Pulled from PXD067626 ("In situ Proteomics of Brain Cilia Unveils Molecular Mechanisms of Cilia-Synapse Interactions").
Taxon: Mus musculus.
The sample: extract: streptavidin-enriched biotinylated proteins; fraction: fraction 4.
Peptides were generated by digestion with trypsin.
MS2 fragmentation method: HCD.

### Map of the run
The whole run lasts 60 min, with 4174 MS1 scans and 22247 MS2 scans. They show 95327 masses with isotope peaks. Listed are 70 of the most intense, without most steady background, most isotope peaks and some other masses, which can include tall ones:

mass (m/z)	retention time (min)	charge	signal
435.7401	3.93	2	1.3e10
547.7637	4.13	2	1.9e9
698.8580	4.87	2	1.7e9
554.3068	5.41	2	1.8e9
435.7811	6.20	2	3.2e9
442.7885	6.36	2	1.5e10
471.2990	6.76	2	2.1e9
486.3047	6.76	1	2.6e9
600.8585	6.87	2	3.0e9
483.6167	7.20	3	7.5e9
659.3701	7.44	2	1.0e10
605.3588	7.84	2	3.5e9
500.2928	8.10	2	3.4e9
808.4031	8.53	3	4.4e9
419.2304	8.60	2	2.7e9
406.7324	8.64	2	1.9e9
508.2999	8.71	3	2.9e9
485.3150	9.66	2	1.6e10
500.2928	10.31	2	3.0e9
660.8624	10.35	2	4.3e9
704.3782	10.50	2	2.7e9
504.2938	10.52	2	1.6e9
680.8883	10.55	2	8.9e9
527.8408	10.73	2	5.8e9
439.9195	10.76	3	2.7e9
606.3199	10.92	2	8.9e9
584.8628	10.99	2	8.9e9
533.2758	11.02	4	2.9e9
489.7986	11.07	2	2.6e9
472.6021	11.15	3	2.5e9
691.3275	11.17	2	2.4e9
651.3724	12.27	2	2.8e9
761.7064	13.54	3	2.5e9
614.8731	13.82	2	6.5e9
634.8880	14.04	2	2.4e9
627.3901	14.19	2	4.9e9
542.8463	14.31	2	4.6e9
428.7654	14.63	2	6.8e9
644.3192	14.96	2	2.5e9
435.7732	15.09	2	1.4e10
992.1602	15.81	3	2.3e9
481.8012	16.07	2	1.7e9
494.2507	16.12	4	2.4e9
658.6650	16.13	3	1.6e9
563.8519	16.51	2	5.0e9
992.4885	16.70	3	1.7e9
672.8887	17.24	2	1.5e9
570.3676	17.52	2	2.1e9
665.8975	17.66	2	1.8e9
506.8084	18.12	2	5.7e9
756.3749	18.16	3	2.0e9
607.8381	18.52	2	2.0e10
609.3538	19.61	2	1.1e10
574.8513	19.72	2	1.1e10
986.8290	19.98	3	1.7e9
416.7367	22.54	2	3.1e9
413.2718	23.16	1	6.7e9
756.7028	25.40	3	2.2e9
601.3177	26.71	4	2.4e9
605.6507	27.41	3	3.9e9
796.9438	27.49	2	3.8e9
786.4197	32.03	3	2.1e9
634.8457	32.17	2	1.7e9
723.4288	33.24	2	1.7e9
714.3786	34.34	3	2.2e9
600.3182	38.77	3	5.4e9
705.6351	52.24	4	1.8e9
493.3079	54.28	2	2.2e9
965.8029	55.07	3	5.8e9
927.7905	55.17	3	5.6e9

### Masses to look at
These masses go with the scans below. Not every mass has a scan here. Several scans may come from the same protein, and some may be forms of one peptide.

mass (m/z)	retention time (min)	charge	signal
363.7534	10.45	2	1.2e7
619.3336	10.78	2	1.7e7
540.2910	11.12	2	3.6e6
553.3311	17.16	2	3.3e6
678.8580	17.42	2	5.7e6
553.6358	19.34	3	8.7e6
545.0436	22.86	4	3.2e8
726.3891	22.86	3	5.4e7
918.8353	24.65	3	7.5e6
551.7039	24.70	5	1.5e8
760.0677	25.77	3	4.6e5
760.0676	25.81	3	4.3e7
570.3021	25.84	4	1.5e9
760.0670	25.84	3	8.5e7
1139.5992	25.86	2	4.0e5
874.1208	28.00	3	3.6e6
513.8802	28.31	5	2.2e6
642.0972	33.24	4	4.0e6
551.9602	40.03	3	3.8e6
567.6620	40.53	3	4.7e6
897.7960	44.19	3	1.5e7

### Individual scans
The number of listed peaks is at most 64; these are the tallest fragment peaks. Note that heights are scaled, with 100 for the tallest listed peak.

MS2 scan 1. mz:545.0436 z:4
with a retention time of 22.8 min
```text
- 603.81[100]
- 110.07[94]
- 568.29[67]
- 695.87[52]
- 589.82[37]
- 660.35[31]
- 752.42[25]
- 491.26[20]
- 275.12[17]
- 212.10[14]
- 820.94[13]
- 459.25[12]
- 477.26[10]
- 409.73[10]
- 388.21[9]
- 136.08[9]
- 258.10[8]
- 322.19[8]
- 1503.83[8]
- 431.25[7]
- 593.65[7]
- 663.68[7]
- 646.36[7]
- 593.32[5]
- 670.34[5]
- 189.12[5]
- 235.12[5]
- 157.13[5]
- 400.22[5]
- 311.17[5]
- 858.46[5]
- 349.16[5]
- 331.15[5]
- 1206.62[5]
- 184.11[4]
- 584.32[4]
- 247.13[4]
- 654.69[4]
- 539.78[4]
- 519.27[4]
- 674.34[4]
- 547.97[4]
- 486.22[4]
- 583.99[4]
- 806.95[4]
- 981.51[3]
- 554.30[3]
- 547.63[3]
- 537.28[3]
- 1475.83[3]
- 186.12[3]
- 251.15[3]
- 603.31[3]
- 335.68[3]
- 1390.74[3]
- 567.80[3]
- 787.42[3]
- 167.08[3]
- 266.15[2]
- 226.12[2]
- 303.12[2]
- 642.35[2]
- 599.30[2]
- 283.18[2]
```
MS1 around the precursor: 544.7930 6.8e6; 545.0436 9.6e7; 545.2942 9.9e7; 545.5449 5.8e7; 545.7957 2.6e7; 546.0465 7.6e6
Putative peptide: [TMTpro]-RDQNYPGAIAIHHPNVA
Confidence: 0.99
Also possible: none
Identified fragments: 110.07: immonium H; 136.08: immonium Y; 184.11: internal PN-28; 189.12: y2; 212.10: internal PN; 226.12: internal PGA; 235.12: internal HP; 247.13: internal HH-28; 251.15: internal IH; 275.12: internal HH; 311.17: internal PNV; 322.19: internal AIH; 349.16: internal HPN; 388.21: internal IHH; 400.22: y4; 409.73: b4^2; 459.25: internal AIHH; 486.22: internal HHPN; 491.26: b5^2; 537.28: y5; 539.78: b6^2; 547.63: b12^3; 547.97: b12^3 13C; 568.29: b7^2; 593.32: b13^3; 593.65: b13^3 13C; 603.81: b8^2; 660.35: b9^2; 663.68: b15^3; 674.34: y6; 695.87: b10^2; 752.42: b11^2; 787.42: y7; 820.94: b12^2; 858.46: y8; 981.51: b5; 1206.62: b8; 1390.74: b10; 1475.83: a11; 1503.83: b11

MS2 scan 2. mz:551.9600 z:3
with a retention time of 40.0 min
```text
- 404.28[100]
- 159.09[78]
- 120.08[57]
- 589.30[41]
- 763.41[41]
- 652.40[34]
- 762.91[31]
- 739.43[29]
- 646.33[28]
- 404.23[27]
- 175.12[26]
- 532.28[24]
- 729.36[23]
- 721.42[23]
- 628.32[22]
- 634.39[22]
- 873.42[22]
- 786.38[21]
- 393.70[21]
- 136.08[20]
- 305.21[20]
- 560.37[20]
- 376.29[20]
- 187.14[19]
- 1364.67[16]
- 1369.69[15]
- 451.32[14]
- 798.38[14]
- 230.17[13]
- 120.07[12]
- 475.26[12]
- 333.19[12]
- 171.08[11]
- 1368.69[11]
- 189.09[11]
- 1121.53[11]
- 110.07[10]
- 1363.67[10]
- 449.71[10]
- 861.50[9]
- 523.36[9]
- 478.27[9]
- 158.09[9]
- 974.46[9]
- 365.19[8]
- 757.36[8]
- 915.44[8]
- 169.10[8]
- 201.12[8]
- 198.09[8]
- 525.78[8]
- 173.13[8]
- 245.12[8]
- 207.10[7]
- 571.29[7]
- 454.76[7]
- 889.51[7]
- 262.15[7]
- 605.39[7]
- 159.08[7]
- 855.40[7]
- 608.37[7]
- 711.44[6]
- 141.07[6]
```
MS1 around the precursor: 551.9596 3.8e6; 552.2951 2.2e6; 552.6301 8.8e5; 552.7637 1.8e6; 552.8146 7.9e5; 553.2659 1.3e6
Putative peptide: [TMTpro]-VFTSWT[Dehydrated]GGGAAASR
Confidence: 0.90
Also possible: none
Identified fragments: 120.08: immonium F; 141.07: internal T[Dehydrated]G; 158.09: y1-17; 159.08: internal AS; 159.09: immonium W; 171.08: internal TS-18; 175.12: y1; 189.09: internal TS; 198.09: internal T[Dehydrated]GG; 245.12: y2-17; 262.15: y2; 305.21: whole tag; 333.19: y3; 365.19: y9^2; 376.29: a1; 404.23: y4; 404.28: b1; 449.71: y10-17^2; 475.26: y5; 523.36: a2; 532.28: y6; 571.29: y7-18; 589.30: y7; 628.32: y8-18; 634.39: b3-18; 646.33: y8; 652.40: b3; 711.44: a4; 721.42: b4-18; 729.36: y9; 739.43: b4; 915.44: y10

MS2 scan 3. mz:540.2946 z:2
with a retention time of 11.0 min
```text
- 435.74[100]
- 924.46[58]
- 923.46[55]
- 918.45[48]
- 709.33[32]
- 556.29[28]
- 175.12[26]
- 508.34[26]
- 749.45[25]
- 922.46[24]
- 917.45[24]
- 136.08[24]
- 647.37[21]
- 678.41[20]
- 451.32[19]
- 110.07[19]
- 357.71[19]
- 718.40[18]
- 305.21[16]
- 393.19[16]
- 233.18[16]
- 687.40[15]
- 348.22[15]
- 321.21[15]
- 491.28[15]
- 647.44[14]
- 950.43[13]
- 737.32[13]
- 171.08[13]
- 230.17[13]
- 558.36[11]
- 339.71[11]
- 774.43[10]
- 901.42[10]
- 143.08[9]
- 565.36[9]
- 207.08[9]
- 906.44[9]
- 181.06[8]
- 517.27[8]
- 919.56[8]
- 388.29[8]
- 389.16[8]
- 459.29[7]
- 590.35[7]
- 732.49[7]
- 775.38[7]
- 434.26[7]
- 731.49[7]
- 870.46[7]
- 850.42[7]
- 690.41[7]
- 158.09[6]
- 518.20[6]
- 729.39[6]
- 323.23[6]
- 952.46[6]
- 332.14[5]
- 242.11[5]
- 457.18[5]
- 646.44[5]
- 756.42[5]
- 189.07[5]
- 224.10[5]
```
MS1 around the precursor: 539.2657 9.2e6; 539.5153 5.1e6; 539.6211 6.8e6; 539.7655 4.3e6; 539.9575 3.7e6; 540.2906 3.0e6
Putative peptide: [TMTpro]-PGVESMR
Confidence: 0.65
Also possible: none
Identified fragments: 158.09: y1-17; 175.12: y1; 305.21: whole tag; 393.19: y3; 459.29: b2; 558.36: b3; 687.40: b4; 756.42: b5-18; 774.43: b5

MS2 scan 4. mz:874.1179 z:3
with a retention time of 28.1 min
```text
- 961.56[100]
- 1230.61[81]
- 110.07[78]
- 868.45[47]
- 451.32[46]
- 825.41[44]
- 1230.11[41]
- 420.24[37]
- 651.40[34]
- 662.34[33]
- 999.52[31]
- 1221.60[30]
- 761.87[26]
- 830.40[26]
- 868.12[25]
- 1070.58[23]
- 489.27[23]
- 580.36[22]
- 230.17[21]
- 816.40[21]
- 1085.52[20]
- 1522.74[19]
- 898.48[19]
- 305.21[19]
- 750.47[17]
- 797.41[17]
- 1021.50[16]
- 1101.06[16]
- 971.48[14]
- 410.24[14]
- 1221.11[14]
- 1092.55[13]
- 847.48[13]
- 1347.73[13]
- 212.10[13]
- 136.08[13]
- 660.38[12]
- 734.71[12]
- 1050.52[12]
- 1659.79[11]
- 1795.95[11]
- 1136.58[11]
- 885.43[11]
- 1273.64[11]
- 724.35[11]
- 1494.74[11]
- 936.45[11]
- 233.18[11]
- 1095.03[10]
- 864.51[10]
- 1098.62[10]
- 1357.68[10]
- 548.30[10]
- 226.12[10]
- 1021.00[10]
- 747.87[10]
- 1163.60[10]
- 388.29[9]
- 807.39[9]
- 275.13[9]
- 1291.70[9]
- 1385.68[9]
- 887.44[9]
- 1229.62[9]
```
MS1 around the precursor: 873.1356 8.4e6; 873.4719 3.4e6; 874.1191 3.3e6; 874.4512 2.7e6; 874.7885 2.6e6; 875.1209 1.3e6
Putative peptide: no reliable match

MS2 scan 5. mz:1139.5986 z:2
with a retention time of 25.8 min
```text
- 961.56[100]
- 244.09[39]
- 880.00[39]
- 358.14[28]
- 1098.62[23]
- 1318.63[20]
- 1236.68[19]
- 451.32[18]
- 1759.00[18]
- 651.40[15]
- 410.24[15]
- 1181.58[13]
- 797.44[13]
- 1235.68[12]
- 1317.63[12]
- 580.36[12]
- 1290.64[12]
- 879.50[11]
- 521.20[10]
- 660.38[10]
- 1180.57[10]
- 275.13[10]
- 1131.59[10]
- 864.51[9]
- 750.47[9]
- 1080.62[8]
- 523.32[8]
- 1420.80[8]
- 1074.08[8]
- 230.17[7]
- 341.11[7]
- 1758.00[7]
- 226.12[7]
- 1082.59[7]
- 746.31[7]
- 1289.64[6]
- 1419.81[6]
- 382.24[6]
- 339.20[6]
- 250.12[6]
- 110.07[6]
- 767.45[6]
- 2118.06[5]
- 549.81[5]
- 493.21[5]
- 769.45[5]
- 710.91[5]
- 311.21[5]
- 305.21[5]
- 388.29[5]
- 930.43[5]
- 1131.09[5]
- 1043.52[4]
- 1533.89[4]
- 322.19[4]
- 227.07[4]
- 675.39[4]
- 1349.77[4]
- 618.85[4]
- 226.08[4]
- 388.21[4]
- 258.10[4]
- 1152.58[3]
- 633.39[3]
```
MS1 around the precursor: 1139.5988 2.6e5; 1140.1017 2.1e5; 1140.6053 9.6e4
Putative peptide: DQNYPGAIAIHHPNVAEK[TMTpro]
Confidence: 0.99
Also possible: none
Identified fragments: 110.07: immonium H; 226.08: b2-18; 226.12: internal PGA; 227.07: b2-17; 244.09: b2; 275.13: internal HH; 305.21: whole tag; 322.19: internal AIH; 339.20: internal PGAI; 341.11: b3-17; 358.14: b3; 388.21: internal IHH; 410.24: internal PGAIA; 451.32: y1; 493.21: a4; 521.20: b4; 523.32: internal PGAIAI; 580.36: y2; 633.39: y3-18; 651.40: y3; 746.31: b7; 750.47: y4; 864.51: y5; 879.50: y14^2; 930.43: b9; 961.56: y6; 1043.52: b10; 1080.62: y7-18; 1098.62: y7; 1131.09: prec-17^2; 1131.59: prec-17^2 13C; 1152.58: a11; 1180.57: b11; 1181.58: b11 13C; 1235.68: y8; 1236.68: y8 13C; 1289.64: a12; 1317.63: b12; 1318.63: b12 13C; 1419.81: y10; 1420.80: y10 13C; 1758.00: y14

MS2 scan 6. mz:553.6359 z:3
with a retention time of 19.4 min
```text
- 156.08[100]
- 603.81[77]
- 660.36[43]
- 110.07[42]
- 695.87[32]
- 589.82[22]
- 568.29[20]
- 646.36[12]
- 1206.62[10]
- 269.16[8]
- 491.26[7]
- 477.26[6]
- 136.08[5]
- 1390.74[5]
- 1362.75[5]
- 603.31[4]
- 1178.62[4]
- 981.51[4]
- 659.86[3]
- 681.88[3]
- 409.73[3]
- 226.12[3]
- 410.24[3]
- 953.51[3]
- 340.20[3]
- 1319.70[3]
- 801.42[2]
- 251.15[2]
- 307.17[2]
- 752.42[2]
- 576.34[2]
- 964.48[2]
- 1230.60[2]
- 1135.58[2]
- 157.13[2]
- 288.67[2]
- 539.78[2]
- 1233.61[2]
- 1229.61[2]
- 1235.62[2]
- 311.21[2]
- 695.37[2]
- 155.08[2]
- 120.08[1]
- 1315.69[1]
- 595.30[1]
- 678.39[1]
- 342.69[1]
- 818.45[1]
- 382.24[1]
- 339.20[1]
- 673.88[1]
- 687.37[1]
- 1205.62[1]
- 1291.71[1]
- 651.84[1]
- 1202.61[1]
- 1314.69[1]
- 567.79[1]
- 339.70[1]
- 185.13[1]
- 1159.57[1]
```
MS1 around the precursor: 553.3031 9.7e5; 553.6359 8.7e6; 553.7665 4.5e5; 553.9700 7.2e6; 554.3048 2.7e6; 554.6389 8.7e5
Relative to scan 1, this peptide measures about 518.26 Da lighter. The peaks in common include scan 1's b6^2, b7^2, b8, b8^2, b9^2, b10, b10^2 and b11^2. Shifted by that mass: that scan's y6 to 156.08 (y1 here), y7 to 269.16 (y2 here), y8 to 340.20 (y3 here).
Putative peptide: [TMTpro]-RDQNYPGAIAIH
Confidence: 0.99
Also possible: none
Identified fragments: 110.07: immonium H; 136.08: immonium Y; 155.08: internal PG; 156.08: y1; 157.13: internal AI-28; 185.13: internal AI; 226.12: internal PGA; 251.15: y2-18; 269.16: y2; 288.67: b2^2; 339.20: internal PGAI; 339.70: y7^2; 340.20: y3; 409.73: b4^2; 410.24: internal PGAIA; 491.26: b5^2; 539.78: b6^2; 568.29: b7^2; 576.34: b2; 595.30: b8-17^2; 603.81: b8^2; 651.84: b9-17^2; 660.36: b9^2; 678.39: y7; 687.37: b3-17; 695.87: b10^2; 752.42: b11^2; 801.42: b4-17; 818.45: b4; 953.51: a5; 964.48: b5-17; 981.51: b5; 1135.58: b7; 1178.62: a8; 1206.62: b8; 1291.71: a9; 1319.70: b9; 1362.75: a10; 1390.74: b10

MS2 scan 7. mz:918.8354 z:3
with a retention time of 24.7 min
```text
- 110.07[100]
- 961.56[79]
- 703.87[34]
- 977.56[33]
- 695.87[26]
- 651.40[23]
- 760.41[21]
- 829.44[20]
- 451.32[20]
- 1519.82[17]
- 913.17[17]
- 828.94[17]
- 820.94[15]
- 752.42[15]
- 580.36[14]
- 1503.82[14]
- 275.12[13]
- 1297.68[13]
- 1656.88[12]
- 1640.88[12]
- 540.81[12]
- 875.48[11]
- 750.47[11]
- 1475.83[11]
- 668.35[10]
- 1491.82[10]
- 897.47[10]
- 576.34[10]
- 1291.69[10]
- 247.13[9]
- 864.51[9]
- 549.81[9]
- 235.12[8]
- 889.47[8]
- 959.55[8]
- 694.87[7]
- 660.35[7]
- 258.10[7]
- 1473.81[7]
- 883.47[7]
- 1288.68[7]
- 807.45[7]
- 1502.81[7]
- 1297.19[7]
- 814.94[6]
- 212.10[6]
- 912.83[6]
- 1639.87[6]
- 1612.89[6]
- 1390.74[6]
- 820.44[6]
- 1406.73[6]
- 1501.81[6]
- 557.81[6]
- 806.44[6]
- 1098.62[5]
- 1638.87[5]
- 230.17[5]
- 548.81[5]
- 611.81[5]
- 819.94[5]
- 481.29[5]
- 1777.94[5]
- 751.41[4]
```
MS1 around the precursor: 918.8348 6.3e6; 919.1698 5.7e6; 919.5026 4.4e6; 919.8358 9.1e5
Compared with scan 5, the neutral mass is about 476.30 Da heavier. Shared peaks include that scan's y1, y2, y3, y4, y5, y6 and y7. Shifted by that mass: scan 5's b9 to 1406.73 (b10 here), b10 to 1519.82 (b11 here), b11 to 1656.88 (b12 here).
Putative peptide: [TMTpro]-RDQNYP[Oxidation]GAIAIHHPNVAEK[TMTpro]
Confidence: 0.65
Also possible: none
Identified fragments: 110.07: immonium H; 212.10: internal PN; 235.12: internal HP; 247.13: internal HH-28; 275.12: internal HH; 451.32: y1; 481.29: y6^2; 540.81: y7-18^2; 549.81: y7^2; 576.34: b2; 580.36: y2; 611.81: b8^2; 651.40: y3; 668.35: b9^2; 694.87: b10-18^2; 703.87: b10^2; 750.47: y4; 751.41: b11-18^2; 760.41: b11^2; 819.94: b12-18^2; 820.44: b12-17^2; 828.94: b12^2; 829.44: b12^2 13C; 864.51: y5; 897.47: b13^2; 912.83: prec-18^3; 913.17: prec-17^3; 961.56: y6; 1098.62: y7; 1406.73: b10; 1491.82: a11; 1501.81: b11-18; 1502.81: b11-18 13C; 1519.82: b11; 1638.87: b12-18; 1639.87: b12-18 13C; 1640.88: b12-18 13C2; 1656.88: b12

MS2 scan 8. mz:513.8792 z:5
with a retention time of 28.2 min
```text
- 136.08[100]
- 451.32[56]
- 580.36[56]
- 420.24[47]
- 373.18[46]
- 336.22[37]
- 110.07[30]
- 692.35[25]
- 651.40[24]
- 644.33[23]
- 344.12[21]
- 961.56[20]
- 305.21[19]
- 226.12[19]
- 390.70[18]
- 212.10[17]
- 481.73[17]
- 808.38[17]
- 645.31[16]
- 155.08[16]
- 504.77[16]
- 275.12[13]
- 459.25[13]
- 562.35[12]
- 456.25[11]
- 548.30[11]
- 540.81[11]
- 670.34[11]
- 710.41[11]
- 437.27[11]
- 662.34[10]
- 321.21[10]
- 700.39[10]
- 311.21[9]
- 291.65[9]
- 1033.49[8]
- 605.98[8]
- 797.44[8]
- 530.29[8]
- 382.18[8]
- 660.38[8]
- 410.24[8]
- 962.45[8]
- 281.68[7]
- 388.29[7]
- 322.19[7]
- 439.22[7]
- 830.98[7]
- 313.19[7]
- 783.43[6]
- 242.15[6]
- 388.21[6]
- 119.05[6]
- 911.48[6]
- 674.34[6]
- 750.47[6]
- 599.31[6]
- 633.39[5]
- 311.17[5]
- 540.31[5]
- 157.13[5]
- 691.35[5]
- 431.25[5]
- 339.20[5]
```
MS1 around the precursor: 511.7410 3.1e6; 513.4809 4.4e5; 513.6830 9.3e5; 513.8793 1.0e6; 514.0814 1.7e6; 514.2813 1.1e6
Relative to scan 5, the neutral mass is about 287.18 Da heavier. Shared peaks include scan 5's y1, y2, y3, y4 and y6. Moved by the same mass: that scan's b3 to 645.31, b4 to 808.38, b7 to 1033.49.
Putative peptide: [TMTpro]-DQN[Ammonia-loss]YPGAIAIHHPNVAEK[TMTpro]
Confidence: 0.70
Also possible: none
Identified fragments: 110.07: immonium H; 136.08: immonium Y; 155.08: internal PG; 212.10: internal PN; 226.12: internal PGA; 242.15: internal GAI; 275.12: internal HH; 281.68: y2-18^2; 305.21: whole tag; 311.17: internal PNV; 313.19: internal GAIA; 322.19: internal AIH; 339.20: internal PGAI; 388.21: internal IHH; 410.24: internal PGAIA; 420.24: b1; 451.32: y1; 459.25: internal AIHH; 530.29: b2-18; 540.81: y7-18^2; 548.30: b2; 562.35: y2-18; 580.36: y2; 605.98: b14^3; 633.39: y3-18; 645.31: b3; 651.40: y3; 710.41: y10^2; 750.47: y4; 808.38: b4; 830.98: y13^2; 961.56: y6; 962.45: b6; 1033.49: b7

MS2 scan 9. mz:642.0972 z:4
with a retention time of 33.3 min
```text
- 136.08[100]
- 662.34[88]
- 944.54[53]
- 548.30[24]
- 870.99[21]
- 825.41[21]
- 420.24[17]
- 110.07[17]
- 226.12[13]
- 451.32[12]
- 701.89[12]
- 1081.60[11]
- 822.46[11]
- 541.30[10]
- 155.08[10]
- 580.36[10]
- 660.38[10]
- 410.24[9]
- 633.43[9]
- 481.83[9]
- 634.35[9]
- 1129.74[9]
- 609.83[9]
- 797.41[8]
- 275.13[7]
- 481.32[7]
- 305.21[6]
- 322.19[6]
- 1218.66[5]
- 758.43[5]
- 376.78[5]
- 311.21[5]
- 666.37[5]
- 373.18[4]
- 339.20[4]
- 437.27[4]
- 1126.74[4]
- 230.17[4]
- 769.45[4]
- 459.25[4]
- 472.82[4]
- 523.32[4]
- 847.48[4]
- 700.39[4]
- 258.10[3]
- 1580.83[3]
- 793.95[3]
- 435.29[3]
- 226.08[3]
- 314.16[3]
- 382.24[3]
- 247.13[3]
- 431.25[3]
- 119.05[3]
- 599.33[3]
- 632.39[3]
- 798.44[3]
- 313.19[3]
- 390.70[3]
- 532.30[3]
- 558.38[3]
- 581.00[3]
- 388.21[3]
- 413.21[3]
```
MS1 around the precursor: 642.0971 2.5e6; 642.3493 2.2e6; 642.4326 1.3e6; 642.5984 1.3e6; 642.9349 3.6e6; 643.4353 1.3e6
Putative peptide: [TMTpro]-DQNYPGAIAIHHPN[Ammonia-loss]VAEK[TMTpro]
Confidence: 0.70
Also possible: none
Identified fragments: 110.07: immonium H; 136.08: immonium Y; 155.08: internal PG; 226.12: internal PGA; 247.13: internal HH-28; 275.13: internal HH; 305.21: whole tag; 313.19: internal GAIA; 322.19: internal AIH; 339.20: internal PGAI; 388.21: internal IHH; 410.24: internal PGAIA; 420.24: b1; 451.32: y1; 459.25: internal AIHH; 523.32: internal PGAIAI; 532.30: y7-18^2; 541.30: y7^2; 548.30: b2; 580.36: y2; 581.00: y14^3; 609.83: y8^2; 634.35: a3; 662.34: b3; 666.37: y9^2; 701.89: y10^2; 758.43: y11^2; 793.95: y12^2; 797.41: a4; 822.46: y13^2; 825.41: b4; 847.48: y5; 870.99: y14^2; 944.54: y6; 1081.60: y7; 1218.66: y8

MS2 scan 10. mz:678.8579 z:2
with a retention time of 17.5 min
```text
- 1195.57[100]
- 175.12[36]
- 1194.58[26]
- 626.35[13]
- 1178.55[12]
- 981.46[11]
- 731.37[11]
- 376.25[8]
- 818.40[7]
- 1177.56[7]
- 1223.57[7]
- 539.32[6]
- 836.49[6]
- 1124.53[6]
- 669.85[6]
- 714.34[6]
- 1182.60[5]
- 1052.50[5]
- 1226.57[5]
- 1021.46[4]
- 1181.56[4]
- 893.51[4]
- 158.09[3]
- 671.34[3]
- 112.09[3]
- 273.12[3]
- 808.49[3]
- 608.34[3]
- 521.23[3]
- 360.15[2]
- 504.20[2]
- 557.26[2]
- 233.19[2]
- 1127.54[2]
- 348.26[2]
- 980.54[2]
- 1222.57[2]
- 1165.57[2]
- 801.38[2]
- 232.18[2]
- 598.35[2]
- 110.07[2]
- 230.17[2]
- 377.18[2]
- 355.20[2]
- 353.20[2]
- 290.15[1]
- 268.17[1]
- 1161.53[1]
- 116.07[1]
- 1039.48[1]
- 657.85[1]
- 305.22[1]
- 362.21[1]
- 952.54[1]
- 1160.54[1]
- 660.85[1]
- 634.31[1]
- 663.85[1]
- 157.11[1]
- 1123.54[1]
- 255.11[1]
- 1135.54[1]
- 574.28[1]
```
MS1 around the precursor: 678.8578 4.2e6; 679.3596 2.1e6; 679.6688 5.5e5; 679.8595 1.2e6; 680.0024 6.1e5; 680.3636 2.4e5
Putative peptide: [TMTpro]-AYSPLGSSDR
Confidence: 0.99
Also possible: none
Identified fragments: 112.09: immonium R-17; 157.11: y1-18; 158.09: y1-17; 175.12: y1; 268.17: internal PLG; 273.12: y2-17; 290.15: y2; 305.22: whole tag; 348.26: a1; 355.20: internal SPLG; 360.15: y3-17; 376.25: b1; 377.18: y3; 504.20: y5-17; 521.23: y5; 539.32: b2; 557.26: internal PLGSSD; 598.35: a3; 608.34: b3-18; 626.35: b3; 634.31: y6; 669.85: prec-18^2; 714.34: y7-17; 731.37: y7; 801.38: y8-17; 808.49: a5; 818.40: y8; 836.49: b5; 893.51: b6; 952.54: a7; 980.54: b7; 981.46: y9; 1182.60: b9

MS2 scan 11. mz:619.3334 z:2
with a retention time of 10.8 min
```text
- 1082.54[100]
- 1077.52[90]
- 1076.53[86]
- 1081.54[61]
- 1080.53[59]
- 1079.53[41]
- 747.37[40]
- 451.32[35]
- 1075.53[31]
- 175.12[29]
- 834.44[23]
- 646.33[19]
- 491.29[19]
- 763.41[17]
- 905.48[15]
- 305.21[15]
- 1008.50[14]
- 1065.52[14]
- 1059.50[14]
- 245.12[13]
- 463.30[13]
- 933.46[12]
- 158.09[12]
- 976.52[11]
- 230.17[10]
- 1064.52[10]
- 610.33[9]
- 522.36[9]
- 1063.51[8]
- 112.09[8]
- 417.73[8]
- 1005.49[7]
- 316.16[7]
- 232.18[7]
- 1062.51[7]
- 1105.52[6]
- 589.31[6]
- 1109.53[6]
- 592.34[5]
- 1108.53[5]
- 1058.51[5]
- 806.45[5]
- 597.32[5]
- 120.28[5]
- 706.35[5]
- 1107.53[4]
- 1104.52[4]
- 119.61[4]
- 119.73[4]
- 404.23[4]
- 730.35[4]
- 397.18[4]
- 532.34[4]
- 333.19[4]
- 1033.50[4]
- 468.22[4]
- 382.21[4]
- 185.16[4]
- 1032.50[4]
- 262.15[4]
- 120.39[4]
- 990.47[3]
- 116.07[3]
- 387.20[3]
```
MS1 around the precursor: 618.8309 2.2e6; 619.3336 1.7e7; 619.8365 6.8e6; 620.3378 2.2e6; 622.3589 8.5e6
Compared with scan 2, this peptide measures about 416.21 Da lighter. Shared peaks include that scan's y1, y2, y3, y4, y7 and y8.
Putative peptide: [TMTpro]-WTGGGAAASR
Confidence: 0.99
Also possible: none
Identified fragments: 112.09: immonium R-17; 158.09: y1-17; 175.12: y1; 245.12: y2-17; 262.15: y2; 305.21: whole tag; 316.16: y3-17; 333.19: y3; 387.20: y4-17; 404.23: y4; 463.30: a1; 491.29: b1; 589.31: y7; 592.34: b2; 610.33: prec-18^2; 646.33: y8; 730.35: y9-17; 747.37: y9; 763.41: b5; 806.45: a6; 834.44: b6; 905.48: b7; 976.52: b8

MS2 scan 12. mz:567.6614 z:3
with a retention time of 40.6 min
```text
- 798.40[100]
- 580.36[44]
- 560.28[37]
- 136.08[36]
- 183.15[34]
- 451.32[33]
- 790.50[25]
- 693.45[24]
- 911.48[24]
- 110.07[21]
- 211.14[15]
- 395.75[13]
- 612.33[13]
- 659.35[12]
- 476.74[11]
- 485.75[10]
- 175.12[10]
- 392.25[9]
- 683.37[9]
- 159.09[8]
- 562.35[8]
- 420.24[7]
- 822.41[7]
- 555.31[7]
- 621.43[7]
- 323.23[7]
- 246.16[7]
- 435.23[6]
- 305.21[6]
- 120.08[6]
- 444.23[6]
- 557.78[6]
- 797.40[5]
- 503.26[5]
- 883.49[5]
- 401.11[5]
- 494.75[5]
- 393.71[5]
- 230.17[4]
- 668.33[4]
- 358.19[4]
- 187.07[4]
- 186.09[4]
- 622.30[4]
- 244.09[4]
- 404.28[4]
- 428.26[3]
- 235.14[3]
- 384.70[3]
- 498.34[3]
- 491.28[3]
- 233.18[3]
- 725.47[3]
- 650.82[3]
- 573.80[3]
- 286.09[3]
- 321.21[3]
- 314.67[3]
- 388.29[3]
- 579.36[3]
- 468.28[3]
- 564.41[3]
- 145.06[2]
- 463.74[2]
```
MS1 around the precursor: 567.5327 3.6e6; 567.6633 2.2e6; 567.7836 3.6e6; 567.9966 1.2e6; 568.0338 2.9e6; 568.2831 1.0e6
Putative peptide: [TMTpro]-SYGADLPLEK[TMTpro]
Confidence: 0.99
Also possible: none
Identified fragments: 136.08: immonium Y; 183.15: internal LP-28; 187.07: internal AD; 211.14: internal LP; 244.09: internal GAD; 305.21: whole tag; 392.25: b1; 395.75: y4^2; 451.32: y1; 555.31: b2; 562.35: y2-18; 580.36: y2; 612.33: b3; 683.37: b4; 693.45: y3; 790.50: y4; 798.40: b5; 883.49: a6; 911.48: b6

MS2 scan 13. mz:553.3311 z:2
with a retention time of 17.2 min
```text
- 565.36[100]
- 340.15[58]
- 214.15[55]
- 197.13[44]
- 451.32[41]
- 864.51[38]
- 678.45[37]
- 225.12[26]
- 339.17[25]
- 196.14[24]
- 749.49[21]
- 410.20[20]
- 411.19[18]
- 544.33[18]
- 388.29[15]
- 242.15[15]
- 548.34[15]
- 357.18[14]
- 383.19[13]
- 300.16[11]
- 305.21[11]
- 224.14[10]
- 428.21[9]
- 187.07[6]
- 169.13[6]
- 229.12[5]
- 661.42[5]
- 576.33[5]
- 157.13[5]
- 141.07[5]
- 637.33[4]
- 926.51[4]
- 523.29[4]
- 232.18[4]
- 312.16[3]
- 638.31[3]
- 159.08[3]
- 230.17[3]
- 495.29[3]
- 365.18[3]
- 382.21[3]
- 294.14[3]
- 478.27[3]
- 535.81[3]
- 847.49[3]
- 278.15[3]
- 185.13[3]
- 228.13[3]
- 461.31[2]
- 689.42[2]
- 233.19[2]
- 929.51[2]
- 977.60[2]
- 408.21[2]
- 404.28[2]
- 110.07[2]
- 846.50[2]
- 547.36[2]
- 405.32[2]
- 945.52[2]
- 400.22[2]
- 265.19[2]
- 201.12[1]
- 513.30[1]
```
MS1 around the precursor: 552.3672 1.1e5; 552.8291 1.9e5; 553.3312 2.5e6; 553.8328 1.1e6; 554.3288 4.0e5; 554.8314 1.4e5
Putative peptide: QLDALNK[TMTpro]
Confidence: 0.98
Also possible: none
Identified fragments: 157.13: internal AL-28; 159.08: internal DA-28; 185.13: internal AL; 187.07: internal DA; 201.12: internal LD-28; 214.15: a2; 224.14: b2-18; 225.12: b2-17; 228.13: internal LN; 229.12: internal LD; 242.15: b2; 300.16: internal LDA; 305.21: whole tag; 339.17: b3-18; 340.15: b3-17; 357.18: b3; 400.22: a4; 410.20: b4-18; 411.19: b4-17; 428.21: b4; 451.32: y1; 523.29: b5-18; 544.33: prec-18^2; 547.36: y2-18; 548.34: y2-17; 565.36: y2; 637.33: b6-18; 638.31: b6-17; 661.42: y3-17; 678.45: y3; 749.49: y4; 846.50: y5-18; 847.49: y5-17; 864.51: y5; 977.60: y6

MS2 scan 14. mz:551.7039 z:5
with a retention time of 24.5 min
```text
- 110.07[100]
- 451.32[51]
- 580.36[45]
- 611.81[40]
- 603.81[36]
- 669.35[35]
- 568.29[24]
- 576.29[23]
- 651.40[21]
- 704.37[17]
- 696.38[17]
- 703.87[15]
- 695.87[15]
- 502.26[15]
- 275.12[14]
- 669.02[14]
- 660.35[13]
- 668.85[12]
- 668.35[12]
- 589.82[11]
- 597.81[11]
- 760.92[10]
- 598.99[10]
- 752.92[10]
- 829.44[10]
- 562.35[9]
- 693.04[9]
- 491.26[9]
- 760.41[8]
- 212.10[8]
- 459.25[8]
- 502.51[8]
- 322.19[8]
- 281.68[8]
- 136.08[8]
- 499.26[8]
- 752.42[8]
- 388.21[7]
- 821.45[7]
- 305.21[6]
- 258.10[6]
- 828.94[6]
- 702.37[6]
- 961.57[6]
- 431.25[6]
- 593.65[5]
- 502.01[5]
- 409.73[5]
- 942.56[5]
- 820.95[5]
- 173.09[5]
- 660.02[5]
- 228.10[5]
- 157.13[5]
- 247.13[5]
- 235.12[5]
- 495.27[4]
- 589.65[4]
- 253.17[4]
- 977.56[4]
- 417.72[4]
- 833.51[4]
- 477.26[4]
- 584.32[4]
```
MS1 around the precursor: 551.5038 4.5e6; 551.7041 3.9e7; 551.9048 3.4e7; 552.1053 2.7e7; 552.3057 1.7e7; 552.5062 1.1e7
Against scan 5, this peptide measures about 476.30 Da heavier. The peaks in common include scan 5's y1, y2, y3 and y6.
Putative peptide: [TMTpro]-RDQNYP[Oxidation]GAIAIHHPNVAEK[TMTpro]
Confidence: 0.55
Also possible: [TMTpro]-RDQNYPGAIAIHHP[Oxidation]NVAEK[TMTpro], probability 0.10
Identified fragments for the first candidate: 110.07: immonium H; 136.08: immonium Y; 212.10: internal PN; 235.12: internal HP; 247.13: internal HH-28; 275.12: internal HH; 281.68: y2-18^2; 305.21: whole tag; 322.19: internal AIH; 388.21: internal IHH; 409.73: b4^2; 451.32: y1; 459.25: internal AIHH; 491.26: b5^2; 562.35: y2-18; 576.29: b7^2; 580.36: y2; 611.81: b8^2; 651.40: y3; 668.35: b9^2; 668.85: b9^2 13C; 669.02: b15^3; 703.87: b10^2; 704.37: b10^2 13C; 760.41: b11^2; 760.92: b11^2 13C; 828.94: b12^2; 829.44: b12^2 13C; 961.57: y6

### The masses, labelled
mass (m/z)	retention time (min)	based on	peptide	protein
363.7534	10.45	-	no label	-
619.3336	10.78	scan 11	[TMTpro]-WTGGGAAASR	Protease 1 (P15636) of Achromobacter lyticus, a contaminant
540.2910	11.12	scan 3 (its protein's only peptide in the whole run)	[TMTpro]-PGVESMR (uncertain)	Nckap1, if the peptide is right (rests on one peptide)
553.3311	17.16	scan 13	QLDALNK[TMTpro]	Akr1a1 (or a close relative)
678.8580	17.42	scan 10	[TMTpro]-AYSPLGSSDR	Akr1a1
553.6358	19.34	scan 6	[TMTpro]-RDQNYPGAIAIH	Protease 1 (P15636) of Achromobacter lyticus, a contaminant
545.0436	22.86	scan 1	[TMTpro]-RDQNYPGAIAIHHPNVA	Protease 1 (P15636) of Achromobacter lyticus, a contaminant
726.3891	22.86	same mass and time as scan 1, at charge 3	[TMTpro]-RDQNYPGAIAIHHPNVA	Protease 1 (P15636) of Achromobacter lyticus, a contaminant
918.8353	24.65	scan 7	[TMTpro]-RDQNYP[Oxidation]GAIAIHHPNVAEK[TMTpro] (uncertain)	Protease 1 (P15636) of Achromobacter lyticus, a contaminant, if the peptide is right
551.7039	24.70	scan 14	[TMTpro]-RDQNYP[Oxidation]GAIAIHHPNVAEK[TMTpro] (uncertain)	Protease 1 (P15636) of Achromobacter lyticus, a contaminant, if the peptide is right
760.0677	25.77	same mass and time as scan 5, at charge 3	DQNYPGAIAIHHPNVAEK[TMTpro]	Protease 1 (P15636) of Achromobacter lyticus, a contaminant
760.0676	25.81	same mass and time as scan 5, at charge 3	DQNYPGAIAIHHPNVAEK[TMTpro]	Protease 1 (P15636) of Achromobacter lyticus, a contaminant
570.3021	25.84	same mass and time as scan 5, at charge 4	DQNYPGAIAIHHPNVAEK[TMTpro]	Protease 1 (P15636) of Achromobacter lyticus, a contaminant
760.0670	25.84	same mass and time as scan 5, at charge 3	DQNYPGAIAIHHPNVAEK[TMTpro]	Protease 1 (P15636) of Achromobacter lyticus, a contaminant
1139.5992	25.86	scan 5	DQNYPGAIAIHHPNVAEK[TMTpro]	Protease 1 (P15636) of Achromobacter lyticus, a contaminant
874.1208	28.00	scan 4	no label	-
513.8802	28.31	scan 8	[TMTpro]-DQN[Ammonia-loss]YPGAIAIHHPNVAEK[TMTpro] (uncertain)	Protease 1 (P15636) of Achromobacter lyticus, a contaminant, if the peptide is right
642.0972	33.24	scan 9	[TMTpro]-DQNYPGAIAIHHPN[Ammonia-loss]VAEK[TMTpro] (uncertain)	Protease 1 (P15636) of Achromobacter lyticus, a contaminant, if the peptide is right
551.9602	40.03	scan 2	[TMTpro]-VFTSWT[Dehydrated]GGGAAASR	Protease 1 (P15636) of Achromobacter lyticus, a contaminant
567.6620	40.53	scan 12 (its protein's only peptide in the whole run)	[TMTpro]-SYGADLPLEK[TMTpro]	Acox3 (rests on one peptide)
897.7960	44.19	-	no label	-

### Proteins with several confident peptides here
- Scans 1, 2, 5, 6 and 11: 5 peptides of Protease 1 (P15636, Achromobacter lyticus), a common contaminant. These scans cover residues 342-360 and 435-448 of its 653 residues. Scans 7, 8, 9 and 14 may belong here too.
- Scans 10 and 13: 2 peptides of Aldo-keto reductase family 1 member A1 (Akr1a1, Q9JII6). These scans cover residues 209-218 and 288-294 of its 325 residues. 1 of the peptides could also come from a close relative.